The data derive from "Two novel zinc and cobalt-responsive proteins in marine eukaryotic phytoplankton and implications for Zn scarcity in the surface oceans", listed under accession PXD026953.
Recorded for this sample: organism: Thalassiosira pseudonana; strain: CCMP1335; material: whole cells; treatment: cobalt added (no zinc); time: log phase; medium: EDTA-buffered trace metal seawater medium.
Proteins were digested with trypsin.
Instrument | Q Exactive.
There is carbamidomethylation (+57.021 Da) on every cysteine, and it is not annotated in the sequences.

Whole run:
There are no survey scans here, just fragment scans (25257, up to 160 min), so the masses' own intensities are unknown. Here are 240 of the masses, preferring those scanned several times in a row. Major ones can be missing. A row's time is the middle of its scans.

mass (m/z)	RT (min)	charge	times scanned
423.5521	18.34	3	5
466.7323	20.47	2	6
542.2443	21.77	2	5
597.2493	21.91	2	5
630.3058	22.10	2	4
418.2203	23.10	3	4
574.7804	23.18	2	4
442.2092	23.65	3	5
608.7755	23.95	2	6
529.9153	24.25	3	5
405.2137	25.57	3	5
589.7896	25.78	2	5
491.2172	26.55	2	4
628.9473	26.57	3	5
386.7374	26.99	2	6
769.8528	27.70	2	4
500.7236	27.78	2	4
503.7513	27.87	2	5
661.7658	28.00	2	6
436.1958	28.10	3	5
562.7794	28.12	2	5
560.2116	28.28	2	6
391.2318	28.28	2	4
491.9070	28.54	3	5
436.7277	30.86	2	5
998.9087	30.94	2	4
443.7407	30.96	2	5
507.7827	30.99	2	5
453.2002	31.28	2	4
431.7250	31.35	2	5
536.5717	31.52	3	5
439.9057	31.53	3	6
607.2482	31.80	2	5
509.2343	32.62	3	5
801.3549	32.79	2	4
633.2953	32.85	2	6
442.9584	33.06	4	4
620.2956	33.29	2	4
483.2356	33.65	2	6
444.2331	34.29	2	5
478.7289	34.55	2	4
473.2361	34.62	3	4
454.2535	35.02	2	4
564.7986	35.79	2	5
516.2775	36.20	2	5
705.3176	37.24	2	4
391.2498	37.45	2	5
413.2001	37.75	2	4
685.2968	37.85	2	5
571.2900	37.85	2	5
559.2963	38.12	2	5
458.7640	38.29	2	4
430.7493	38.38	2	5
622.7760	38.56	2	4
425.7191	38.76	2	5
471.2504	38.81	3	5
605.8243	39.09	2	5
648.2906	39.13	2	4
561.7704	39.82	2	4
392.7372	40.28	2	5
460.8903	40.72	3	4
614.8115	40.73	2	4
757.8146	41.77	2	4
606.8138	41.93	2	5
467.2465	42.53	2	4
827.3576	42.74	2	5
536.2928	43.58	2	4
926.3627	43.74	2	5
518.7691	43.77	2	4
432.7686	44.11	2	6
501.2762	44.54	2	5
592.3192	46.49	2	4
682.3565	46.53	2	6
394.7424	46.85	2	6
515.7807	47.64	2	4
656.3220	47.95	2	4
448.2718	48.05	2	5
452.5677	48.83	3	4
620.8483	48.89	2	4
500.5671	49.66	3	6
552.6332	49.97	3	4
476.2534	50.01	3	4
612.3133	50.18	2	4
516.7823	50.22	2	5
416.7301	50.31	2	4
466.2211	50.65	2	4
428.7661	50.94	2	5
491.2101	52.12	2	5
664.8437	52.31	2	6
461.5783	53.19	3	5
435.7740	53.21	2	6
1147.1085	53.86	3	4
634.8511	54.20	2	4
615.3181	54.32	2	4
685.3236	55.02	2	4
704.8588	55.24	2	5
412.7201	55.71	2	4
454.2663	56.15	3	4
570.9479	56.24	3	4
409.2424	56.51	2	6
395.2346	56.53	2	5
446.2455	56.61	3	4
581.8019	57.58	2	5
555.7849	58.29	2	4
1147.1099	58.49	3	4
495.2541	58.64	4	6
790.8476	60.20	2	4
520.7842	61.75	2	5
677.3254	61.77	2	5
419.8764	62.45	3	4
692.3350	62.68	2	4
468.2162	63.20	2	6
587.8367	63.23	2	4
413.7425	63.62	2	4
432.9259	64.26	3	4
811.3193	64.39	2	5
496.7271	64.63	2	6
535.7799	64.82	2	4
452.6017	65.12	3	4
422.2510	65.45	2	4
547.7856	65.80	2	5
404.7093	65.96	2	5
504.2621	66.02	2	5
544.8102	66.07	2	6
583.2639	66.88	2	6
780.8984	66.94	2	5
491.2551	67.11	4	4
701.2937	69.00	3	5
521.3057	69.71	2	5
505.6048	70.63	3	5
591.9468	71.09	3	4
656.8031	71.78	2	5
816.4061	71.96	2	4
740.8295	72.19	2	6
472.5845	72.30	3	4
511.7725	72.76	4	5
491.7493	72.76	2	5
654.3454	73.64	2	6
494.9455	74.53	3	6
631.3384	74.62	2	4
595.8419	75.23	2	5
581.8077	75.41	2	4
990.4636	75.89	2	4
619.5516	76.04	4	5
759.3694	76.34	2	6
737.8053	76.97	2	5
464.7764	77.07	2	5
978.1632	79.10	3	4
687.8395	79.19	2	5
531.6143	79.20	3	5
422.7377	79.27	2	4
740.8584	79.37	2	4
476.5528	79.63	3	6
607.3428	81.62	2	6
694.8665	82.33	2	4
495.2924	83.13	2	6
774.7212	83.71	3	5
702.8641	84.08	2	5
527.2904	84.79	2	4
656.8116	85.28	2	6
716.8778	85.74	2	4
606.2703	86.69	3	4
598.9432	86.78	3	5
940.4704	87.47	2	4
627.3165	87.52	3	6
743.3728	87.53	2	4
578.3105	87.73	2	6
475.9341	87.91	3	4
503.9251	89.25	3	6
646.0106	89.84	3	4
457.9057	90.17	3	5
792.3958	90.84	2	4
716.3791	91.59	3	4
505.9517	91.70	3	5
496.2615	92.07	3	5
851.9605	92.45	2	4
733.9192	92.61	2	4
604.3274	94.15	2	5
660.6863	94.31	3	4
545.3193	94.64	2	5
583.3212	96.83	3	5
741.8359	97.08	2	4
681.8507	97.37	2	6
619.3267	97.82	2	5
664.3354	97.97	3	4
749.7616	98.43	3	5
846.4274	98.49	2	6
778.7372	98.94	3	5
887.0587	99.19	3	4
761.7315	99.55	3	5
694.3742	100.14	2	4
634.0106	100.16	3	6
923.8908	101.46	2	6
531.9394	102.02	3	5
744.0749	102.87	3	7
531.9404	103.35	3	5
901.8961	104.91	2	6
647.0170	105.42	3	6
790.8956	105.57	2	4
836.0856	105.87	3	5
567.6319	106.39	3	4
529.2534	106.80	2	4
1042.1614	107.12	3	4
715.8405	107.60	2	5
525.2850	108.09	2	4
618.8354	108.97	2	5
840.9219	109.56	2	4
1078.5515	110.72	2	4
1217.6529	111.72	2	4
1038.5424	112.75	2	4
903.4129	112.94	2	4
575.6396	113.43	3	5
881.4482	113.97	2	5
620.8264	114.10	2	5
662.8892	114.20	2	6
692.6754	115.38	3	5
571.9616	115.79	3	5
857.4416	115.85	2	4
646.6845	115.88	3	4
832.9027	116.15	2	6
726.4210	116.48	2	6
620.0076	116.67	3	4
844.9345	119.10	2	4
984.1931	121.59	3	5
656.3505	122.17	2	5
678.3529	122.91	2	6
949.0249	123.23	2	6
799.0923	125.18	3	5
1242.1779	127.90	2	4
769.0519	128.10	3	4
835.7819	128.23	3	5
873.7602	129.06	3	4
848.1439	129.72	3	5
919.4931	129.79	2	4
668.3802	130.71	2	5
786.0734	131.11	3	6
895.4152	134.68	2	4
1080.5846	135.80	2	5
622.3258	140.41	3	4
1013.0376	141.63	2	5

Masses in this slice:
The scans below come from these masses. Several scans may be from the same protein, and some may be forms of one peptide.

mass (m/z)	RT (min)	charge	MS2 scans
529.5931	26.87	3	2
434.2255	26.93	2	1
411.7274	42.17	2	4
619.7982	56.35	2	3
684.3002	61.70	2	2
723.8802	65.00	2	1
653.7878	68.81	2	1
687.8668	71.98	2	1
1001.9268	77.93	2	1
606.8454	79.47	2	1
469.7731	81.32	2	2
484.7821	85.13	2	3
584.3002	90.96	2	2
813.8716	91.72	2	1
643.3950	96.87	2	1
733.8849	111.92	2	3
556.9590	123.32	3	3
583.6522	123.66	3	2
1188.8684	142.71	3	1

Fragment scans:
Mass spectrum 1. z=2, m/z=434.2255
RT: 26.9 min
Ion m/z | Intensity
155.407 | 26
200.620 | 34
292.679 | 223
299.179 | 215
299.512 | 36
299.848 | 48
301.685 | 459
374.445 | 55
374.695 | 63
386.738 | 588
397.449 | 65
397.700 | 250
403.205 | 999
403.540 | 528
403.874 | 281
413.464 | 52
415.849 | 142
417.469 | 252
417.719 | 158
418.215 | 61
Interpreted peaks: no ion series assigned
Ranked matches: no reliable match

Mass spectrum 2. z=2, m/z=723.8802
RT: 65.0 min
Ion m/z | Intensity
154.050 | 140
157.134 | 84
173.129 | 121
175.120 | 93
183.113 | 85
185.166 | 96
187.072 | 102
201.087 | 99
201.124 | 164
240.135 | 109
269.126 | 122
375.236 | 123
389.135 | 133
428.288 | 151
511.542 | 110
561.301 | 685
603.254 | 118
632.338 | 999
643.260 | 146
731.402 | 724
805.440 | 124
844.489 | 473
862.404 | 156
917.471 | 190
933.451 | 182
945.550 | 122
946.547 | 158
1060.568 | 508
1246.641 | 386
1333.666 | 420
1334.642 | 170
Interpreted peaks: y1 = 175.120; y3 = 375.236; y5 = 561.301; y6 = 632.338; y7 = 731.402; y8 = 844.489; y9 = 945.550; y10 = 1060.568; y12 = 1246.641; y13 = 1333.666; b2 = 201.124; b2-H2O = 183.113; b3-H2O = 240.135; a2 = 173.129; internal-GE = 187.072; internal-SGED = 389.135
Ranked matches:
- ISGEDTLVAGEISR (prob. 0.90)
From: NAD(P)-binding domain-containing protein (THAPSDRAFT_25787, B8CFY7, Thalassiosira pseudonana)

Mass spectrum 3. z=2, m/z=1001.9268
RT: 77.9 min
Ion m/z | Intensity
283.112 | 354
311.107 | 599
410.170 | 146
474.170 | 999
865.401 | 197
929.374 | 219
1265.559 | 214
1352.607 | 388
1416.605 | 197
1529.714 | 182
Interpreted peaks: y8 = 929.374; y13 = 1416.605; y14 = 1529.714; b2 = 311.107; b3 = 474.170; y13-CH4SO = 1352.607; b3-CH4SO = 410.170; a2 = 283.112
Ranked matches:
- M(+15.99)YYLSADLTGQSYDM(+15.99)GR (prob. 0.90)
From: Uncharacterized protein (THAPSDRAFT_22483, B8C0M3, Thalassiosira pseudonana)

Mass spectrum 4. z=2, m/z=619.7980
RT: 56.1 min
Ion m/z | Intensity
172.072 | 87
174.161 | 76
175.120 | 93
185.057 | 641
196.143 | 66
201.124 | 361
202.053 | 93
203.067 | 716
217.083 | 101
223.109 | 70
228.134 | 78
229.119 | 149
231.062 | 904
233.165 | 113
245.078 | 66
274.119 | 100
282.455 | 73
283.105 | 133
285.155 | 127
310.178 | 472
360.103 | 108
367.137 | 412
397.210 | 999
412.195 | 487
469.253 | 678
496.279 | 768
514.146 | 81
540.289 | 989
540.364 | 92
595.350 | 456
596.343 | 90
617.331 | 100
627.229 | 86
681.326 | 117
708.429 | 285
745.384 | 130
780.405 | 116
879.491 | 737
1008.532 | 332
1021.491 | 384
Interpreted peaks: y2 = 310.178; y3 = 397.210; y4 = 496.279; y5 = 595.350; y6 = 708.429; y8 = 879.491; y9 = 1008.532; b2 = 231.062; b3 = 360.103; b5-NH3 = 514.146; b6-NH3 = 627.229; a2 = 203.067; internal-GN = 172.072; internal-DE-CO = 217.083; internal-NL = 228.134; internal-DE = 245.078; internal-GNL = 285.155
Ranked matches:
- DDEGNLVVSYK (prob. 0.99)
From: Uncharacterized protein (THAPSDRAFT_22483, B8C0M3, Thalassiosira pseudonana)

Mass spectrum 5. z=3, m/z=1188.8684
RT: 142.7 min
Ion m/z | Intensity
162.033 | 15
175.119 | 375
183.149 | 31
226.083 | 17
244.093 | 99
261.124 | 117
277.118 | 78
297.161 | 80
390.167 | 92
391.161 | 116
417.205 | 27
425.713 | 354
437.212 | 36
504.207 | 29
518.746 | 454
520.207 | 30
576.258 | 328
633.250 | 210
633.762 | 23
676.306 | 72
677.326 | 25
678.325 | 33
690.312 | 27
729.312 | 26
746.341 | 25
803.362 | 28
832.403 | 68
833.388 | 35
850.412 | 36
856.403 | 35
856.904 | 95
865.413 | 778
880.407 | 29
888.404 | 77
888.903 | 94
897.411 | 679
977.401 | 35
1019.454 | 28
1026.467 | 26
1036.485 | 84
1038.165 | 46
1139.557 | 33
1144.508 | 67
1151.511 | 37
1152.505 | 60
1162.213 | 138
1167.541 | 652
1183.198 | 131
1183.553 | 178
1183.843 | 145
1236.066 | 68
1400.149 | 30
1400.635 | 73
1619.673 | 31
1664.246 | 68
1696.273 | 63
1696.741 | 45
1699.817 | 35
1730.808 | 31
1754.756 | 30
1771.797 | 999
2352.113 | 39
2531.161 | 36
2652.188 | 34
Interpreted peaks: no ion series assigned
Ranked matches: unidentified

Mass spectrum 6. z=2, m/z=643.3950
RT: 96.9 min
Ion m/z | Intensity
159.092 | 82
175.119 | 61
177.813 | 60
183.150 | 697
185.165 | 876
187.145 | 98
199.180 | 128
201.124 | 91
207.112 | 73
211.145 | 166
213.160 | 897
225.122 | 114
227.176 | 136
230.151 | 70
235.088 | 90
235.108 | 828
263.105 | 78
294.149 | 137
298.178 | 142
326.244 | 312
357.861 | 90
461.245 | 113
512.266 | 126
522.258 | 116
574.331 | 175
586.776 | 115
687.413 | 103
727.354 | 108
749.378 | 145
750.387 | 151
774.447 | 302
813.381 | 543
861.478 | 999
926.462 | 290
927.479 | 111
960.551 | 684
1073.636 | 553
Interpreted peaks: y1 = 175.119; y4 = 461.245; y5 = 574.331; y6 = 687.413; y7 = 774.447; y8 = 861.478; y9 = 960.551; y10 = 1073.636; b2 = 213.160; b3 = 326.244; a2 = 185.165; internal-IL-CO = 199.180; internal-SI = 201.124; internal-IL = 227.176
Ranked matches:
- IVLVSSILTNAR (prob. 0.99)
From: NAD(P)-binding domain-containing protein (THAPSDRAFT_25787, B8CFY7, Thalassiosira pseudonana)

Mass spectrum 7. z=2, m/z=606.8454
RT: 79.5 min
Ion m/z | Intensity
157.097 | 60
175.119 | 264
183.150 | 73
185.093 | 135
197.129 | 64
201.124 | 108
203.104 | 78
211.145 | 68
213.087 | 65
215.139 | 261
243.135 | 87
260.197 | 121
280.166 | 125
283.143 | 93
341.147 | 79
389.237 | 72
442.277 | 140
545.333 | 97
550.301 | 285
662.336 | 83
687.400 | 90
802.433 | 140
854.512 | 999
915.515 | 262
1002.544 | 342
Interpreted peaks: y2 = 260.197; y3 = 389.237; y5 = 545.333; y7 = 687.400; y8 = 802.433; y9 = 915.515; y10 = 1002.544; y11++ = 550.301; b2 = 211.145; b3-H2O = 280.166; a2 = 183.150
Ranked matches:
- IPSLDAAGVELK (prob. 0.99)
From: NAD(P)-binding domain-containing protein (THAPSDRAFT_25787, B8CFY7, Thalassiosira pseudonana)

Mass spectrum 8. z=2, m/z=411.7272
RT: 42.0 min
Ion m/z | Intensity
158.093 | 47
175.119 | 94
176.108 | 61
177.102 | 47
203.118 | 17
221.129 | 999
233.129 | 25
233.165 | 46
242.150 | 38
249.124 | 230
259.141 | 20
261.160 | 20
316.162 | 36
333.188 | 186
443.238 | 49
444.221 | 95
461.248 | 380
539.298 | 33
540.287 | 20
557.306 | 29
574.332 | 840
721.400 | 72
Interpreted peaks: y1 = 175.119; y3 = 333.188; y4 = 461.248; y5 = 574.332; y6 = 721.400; b2 = 249.124; y1-NH3 = 158.093; y2-NH3 = 259.141; y3-NH3 = 316.162; y4-H2O = 443.238; y4-NH3 = 444.221; y5-NH3 = 557.306; a2 = 221.129; internal-FL-CO = 233.165; internal-LQ = 242.150; internal-FL = 261.160
Ranked matches:
- TFLQGTR (prob. 0.99)
From: Uncharacterized protein (THAPSDRAFT_22483, B8C0M3, Thalassiosira pseudonana)

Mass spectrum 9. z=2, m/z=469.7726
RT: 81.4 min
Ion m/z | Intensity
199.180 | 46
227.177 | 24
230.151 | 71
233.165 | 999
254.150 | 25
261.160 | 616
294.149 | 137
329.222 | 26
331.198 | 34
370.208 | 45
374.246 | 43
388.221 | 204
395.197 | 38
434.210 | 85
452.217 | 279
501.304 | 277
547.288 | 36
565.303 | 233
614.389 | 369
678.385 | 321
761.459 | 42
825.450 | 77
Interpreted peaks: y2 = 294.149; y3 = 395.197; y4 = 452.217; y5 = 565.303; y6 = 678.385; y7 = 825.450; b2 = 261.160; b3 = 374.246; y2-CH4SO = 230.151; y3-CH4SO = 331.198; y4-CH4SO = 388.221; y4-H2O = 434.210; y5-CH4SO = 501.304; y5-H2O = 547.288; y6-CH4SO = 614.389; y7-CH4SO = 761.459; a2 = 233.165; internal-LL-CO = 199.180; internal-LL = 227.177
Ranked matches:
- LFLLGTM(+15.99)K (prob. 0.99)
From: Uncharacterized protein (THAPSDRAFT_22483, B8C0M3, Thalassiosira pseudonana)

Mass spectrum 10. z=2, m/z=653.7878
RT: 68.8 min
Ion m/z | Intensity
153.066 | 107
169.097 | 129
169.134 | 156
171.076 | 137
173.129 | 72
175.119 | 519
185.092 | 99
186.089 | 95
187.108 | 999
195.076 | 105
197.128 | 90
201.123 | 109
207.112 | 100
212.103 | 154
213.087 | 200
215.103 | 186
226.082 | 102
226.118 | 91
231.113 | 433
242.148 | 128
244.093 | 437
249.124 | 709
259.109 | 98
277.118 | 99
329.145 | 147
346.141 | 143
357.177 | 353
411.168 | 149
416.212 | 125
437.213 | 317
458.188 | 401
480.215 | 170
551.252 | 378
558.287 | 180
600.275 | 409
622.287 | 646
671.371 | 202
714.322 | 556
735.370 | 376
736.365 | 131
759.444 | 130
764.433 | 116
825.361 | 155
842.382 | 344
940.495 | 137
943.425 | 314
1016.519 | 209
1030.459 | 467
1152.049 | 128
Interpreted peaks: y1 = 175.119; y3 = 437.213; y4 = 600.275; y5 = 714.322; y6 = 842.382; y7 = 943.425; y8 = 1030.459; b2 = 277.118; y6-NH3 = 825.361; b2-H2O = 259.109; b3-H2O = 346.141; a2 = 249.124
Ranked matches:
- EFSTQNYFDR (prob. 0.99)
From: Uncharacterized protein (THAPSDRAFT_33950, B8BZI4, Thalassiosira pseudonana)

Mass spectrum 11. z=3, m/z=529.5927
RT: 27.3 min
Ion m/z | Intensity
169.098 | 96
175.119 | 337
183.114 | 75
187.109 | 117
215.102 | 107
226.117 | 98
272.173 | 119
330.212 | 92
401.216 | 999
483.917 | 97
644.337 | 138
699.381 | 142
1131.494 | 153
Interpreted peaks: y1 = 175.119; y3 = 401.216; y5 = 644.337; y9 = 1131.494; b2 = 215.102; a2 = 187.109
Ranked matches:
- VDLKNEEDDKPER (prob. 0.99)
From: Uncharacterized protein (THAPSDRAFT_22483, B8C0M3, Thalassiosira pseudonana)

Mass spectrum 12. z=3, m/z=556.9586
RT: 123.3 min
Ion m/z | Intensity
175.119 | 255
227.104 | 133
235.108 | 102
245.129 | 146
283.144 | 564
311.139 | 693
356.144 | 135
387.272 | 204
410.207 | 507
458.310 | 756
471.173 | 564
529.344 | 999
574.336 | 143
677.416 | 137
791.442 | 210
Interpreted peaks: y1 = 175.119; y3 = 387.272; y4 = 458.310; y5 = 529.344; y7 = 791.442; b2 = 311.139; b3 = 410.207; a2 = 283.144; internal-PE = 227.104; internal-PEE = 356.144; internal-PEED = 471.173
Ranked matches:
- YFVLPEEDFAALVR (prob. 0.99)
From: Uncharacterized protein (THAPSDRAFT_22483, B8C0M3, Thalassiosira pseudonana)

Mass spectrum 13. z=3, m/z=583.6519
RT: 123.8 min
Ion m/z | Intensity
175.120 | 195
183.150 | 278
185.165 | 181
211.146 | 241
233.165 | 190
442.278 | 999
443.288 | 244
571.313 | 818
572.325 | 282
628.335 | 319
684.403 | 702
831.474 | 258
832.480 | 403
Interpreted peaks: y1 = 175.120; y4 = 442.278; y5 = 571.313; y6 = 684.403; y7 = 831.474; internal-PL-CO = 183.150; internal-PL = 211.146
Ranked matches:
- AM(+15.99)SVGVFPLFLEAPVR (prob. 0.90)
From: Uncharacterized protein (THAPSDRAFT_22483, B8C0M3, Thalassiosira pseudonana)

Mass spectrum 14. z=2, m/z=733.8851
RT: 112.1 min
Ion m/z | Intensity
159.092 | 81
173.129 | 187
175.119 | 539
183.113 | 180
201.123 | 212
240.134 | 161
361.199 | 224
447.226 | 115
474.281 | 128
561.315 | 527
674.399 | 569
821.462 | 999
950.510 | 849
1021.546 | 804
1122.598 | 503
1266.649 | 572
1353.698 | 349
Interpreted peaks: y1 = 175.119; y2 = 361.199; y3 = 474.281; y4 = 561.315; y5 = 674.399; y6 = 821.462; y7 = 950.510; y8 = 1021.546; y9 = 1122.598; y11 = 1266.649; b2 = 201.123; b2-H2O = 183.113; b3-H2O = 240.134; a2 = 173.129; immonium W = 159.092
Ranked matches:
- LSGSTAEFLSIWR (prob. 0.99)
From: Uncharacterized protein (THAPSDRAFT_22483, B8C0M3, Thalassiosira pseudonana)

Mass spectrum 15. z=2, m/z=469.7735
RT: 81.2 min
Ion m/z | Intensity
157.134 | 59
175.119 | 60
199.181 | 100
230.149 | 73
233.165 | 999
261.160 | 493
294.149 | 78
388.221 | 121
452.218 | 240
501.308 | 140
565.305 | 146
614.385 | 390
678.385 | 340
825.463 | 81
Same precursor as scan 9 and at about the same time. Shared peaks include that scan's b2, y2, y4, y5, y6 and y7.
Interpreted peaks: y2 = 294.149; y4 = 452.218; y5 = 565.305; y6 = 678.385; y7 = 825.463; b2 = 261.160; y2-CH4SO = 230.149; y4-CH4SO = 388.221; y5-CH4SO = 501.308; y6-CH4SO = 614.385; a2 = 233.165
Ranked matches:
- LFLLGTM(+15.99)K (prob. 0.99)
From: Uncharacterized protein (THAPSDRAFT_22483, B8C0M3, Thalassiosira pseudonana)

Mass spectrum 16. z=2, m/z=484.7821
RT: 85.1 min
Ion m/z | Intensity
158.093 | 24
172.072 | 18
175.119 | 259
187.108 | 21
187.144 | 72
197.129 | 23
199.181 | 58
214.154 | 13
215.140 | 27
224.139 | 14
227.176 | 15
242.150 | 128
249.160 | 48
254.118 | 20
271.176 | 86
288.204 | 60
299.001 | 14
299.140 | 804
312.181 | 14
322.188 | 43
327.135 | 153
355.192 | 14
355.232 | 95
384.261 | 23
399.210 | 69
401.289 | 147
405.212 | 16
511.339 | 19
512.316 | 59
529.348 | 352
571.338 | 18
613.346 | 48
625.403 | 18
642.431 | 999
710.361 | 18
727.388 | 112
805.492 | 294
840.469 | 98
Interpreted peaks: y1 = 175.119; y2 = 288.204; y3 = 401.289; y4 = 529.348; y5 = 642.431; y6 = 805.492; b2 = 327.135; y1-NH3 = 158.093; y2-NH3 = 271.176; y3-NH3 = 384.261; y4-H2O = 511.339; y4-NH3 = 512.316; y5-NH3 = 625.403; a2 = 299.140; internal-LI-CO = 199.181; internal-LQ-CO = 214.154; internal-LI = 227.176; internal-LQ = 242.150; internal-LQL = 355.232; internal-YLQ = 405.212
Ranked matches:
- YYLQLIR (prob. 0.90)
- YYLQLLR (prob. 0.05)
Leucine and isoleucine cannot be told apart here.
From: Uncharacterized protein (THAPSDRAFT_22483, B8C0M3, Thalassiosira pseudonana)

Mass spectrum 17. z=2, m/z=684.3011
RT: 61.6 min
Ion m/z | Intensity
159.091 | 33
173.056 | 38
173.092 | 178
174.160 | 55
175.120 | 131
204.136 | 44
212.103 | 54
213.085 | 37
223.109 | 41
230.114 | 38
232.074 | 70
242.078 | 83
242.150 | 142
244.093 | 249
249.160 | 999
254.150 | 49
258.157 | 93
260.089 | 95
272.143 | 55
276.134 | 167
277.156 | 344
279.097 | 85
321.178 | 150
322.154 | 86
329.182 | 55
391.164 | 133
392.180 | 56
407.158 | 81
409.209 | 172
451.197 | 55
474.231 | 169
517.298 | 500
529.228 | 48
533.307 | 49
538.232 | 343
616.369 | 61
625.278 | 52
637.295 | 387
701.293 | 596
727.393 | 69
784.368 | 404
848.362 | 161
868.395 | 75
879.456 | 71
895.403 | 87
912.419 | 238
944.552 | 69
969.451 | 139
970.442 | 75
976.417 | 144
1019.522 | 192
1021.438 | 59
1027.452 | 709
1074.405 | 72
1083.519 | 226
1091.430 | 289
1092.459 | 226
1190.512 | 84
Interpreted peaks: y1 = 175.120; y2 = 322.154; y3 = 451.197; y4 = 538.232; y5 = 701.293; y6 = 848.362; y7 = 976.417; y8 = 1091.430; b2 = 277.156; b3 = 392.180; y2-CH4SO = 258.157; y4-CH4SO = 474.231; y5-CH4SO = 637.295; y6-CH4SO = 784.368; y7-CH4SO = 912.419; y8-CH4SO = 1027.452; y8-NH3 = 1074.405; y9-CH4SO = 1190.512; a2 = 249.160; internal-DQF = 391.164; internal-YDQ = 407.158
Ranked matches:
- LYDQFYSEM(+15.99)R (prob. 0.99)
From: Uncharacterized protein (THAPSDRAFT_22483, B8C0M3, Thalassiosira pseudonana)

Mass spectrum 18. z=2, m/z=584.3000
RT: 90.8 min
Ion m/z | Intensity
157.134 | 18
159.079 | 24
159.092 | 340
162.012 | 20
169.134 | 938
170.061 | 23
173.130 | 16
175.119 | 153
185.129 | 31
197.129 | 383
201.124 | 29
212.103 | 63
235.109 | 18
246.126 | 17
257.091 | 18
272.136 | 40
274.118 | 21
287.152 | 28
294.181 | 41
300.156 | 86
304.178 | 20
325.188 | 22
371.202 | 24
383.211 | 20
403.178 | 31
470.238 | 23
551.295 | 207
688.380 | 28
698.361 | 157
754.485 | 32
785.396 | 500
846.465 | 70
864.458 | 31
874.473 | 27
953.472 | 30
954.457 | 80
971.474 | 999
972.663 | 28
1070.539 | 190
Interpreted peaks: y1 = 175.119; y4 = 551.295; y5 = 698.361; y6 = 785.396; y7 = 971.474; y8 = 1070.539; b2 = 197.129; b3 = 383.211; b4 = 470.238; y2-NH3 = 272.136; y3-NH3 = 371.202; y7-H2O = 953.472; y7-NH3 = 954.457; a2 = 169.134; internal-SF = 235.109; internal-WS-CO = 246.126; internal-WS = 274.118; immonium W = 159.092
Ranked matches:
- PVWSFYVNR (prob. 0.99)
From: Uncharacterized protein (THAPSDRAFT_22483, B8C0M3, Thalassiosira pseudonana)

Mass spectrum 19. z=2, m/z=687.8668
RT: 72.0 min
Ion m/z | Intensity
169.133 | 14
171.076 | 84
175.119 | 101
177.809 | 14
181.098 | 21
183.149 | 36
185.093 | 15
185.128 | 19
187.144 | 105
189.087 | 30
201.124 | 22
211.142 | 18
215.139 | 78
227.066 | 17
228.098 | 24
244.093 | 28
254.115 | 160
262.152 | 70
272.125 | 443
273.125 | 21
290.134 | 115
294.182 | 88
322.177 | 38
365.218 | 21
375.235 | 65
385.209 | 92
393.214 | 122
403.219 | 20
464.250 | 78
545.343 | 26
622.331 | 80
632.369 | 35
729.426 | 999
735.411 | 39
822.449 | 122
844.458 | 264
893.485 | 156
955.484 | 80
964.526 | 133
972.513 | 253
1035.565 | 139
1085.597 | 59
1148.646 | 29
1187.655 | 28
Interpreted peaks: y1 = 175.119; y2 = 262.152; y3 = 375.235; y5 = 545.343; y6 = 632.369; y7 = 729.426; y7++ = 365.218; y8 = 844.458; y9 = 972.513; y10 = 1085.597; b2 = 189.087; b3 = 290.134; b4 = 403.219; y9-NH3 = 955.484; b2-H2O = 171.076; b3-H2O = 272.125; b4-H2O = 385.209; internal-PS = 185.093; internal-TL-CO = 187.144; internal-LS = 201.124; internal-TL = 215.139; internal-QD = 244.093
Ranked matches:
- STTLQDPSGLLSR (prob. 0.99)
From: Uncharacterized protein (THAPSDRAFT_22483, B8C0M3, Thalassiosira pseudonana)

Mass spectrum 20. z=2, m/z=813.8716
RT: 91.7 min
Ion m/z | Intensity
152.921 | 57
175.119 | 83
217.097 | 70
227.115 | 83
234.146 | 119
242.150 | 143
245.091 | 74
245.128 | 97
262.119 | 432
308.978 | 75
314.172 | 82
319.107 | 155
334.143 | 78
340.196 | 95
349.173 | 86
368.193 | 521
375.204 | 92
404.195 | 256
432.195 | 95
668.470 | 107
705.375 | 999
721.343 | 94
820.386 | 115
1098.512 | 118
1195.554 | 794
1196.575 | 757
Interpreted peaks: y1 = 175.119; y6 = 705.375; y7 = 820.386; y9 = 1098.512; y10 = 1195.554; b4 = 319.107; b5 = 432.195; b5-CH4SO = 368.193; a5 = 404.195; internal-PF = 245.128
Ranked matches:
- GGGM(+15.99)LPFMDPNVYGR (prob. 0.90)
From: Uncharacterized protein (THAPSDRAFT_22483, B8C0M3, Thalassiosira pseudonana)

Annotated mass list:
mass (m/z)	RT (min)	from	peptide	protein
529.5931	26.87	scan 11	VDLKNEEDDKPER	Uncharacterized protein (B8C0M3)
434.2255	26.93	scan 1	unlabelled	-
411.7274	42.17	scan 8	TFLQGTR	Uncharacterized protein (B8C0M3)
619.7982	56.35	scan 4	DDEGNLVVSYK	Uncharacterized protein (B8C0M3)
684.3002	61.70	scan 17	LYDQFYSEM(+15.99)R	Uncharacterized protein (B8C0M3)
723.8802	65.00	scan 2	ISGEDTLVAGEISR	NAD(P)-binding domain-containing protein (B8CFY7)
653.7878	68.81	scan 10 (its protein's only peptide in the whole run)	EFSTQNYFDR	Uncharacterized protein (B8BZI4) (rests on one peptide)
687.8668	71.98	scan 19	STTLQDPSGLLSR	Uncharacterized protein (B8C0M3)
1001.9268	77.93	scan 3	M(+15.99)YYLSADLTGQSYDM(+15.99)GR	Uncharacterized protein (B8C0M3)
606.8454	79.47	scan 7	IPSLDAAGVELK	NAD(P)-binding domain-containing protein (B8CFY7)
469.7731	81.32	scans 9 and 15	LFLLGTM(+15.99)K	Uncharacterized protein (B8C0M3)
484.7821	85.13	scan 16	YYLQLIR	Uncharacterized protein (B8C0M3)
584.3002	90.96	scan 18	PVWSFYVNR	Uncharacterized protein (B8C0M3)
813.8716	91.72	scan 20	GGGM(+15.99)LPFMDPNVYGR	Uncharacterized protein (B8C0M3)
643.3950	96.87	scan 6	IVLVSSILTNAR	NAD(P)-binding domain-containing protein (B8CFY7)
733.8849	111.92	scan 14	LSGSTAEFLSIWR	Uncharacterized protein (B8C0M3)
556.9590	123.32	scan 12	YFVLPEEDFAALVR	Uncharacterized protein (B8C0M3)
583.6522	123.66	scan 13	AM(+15.99)SVGVFPLFLEAPVR	Uncharacterized protein (B8C0M3)
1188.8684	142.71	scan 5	unlabelled	-

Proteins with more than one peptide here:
- Scans 2, 6 and 7: 3 peptides of NAD(P)-binding domain-containing protein (THAPSDRAFT_25787, B8CFY7, Thalassiosira pseudonana). These scans cover residues 135-146, 208-219 and 275-288 of its 327 residues.
- Scans 3, 4, 8, 9, 11, 12, 13, 14, 15, 16, 17, 18, 19 and 20: 13 peptides of Uncharacterized protein (THAPSDRAFT_22483, B8C0M3, Thalassiosira pseudonana). These scans cover residues 261-269, 305-311, 334-346, 372-385, 489-501, 898-905, 1101-1116, 1147-1163, 1185-1191, 1194-1218, 1246-1258 and 1300-1310 of its 1373 residues.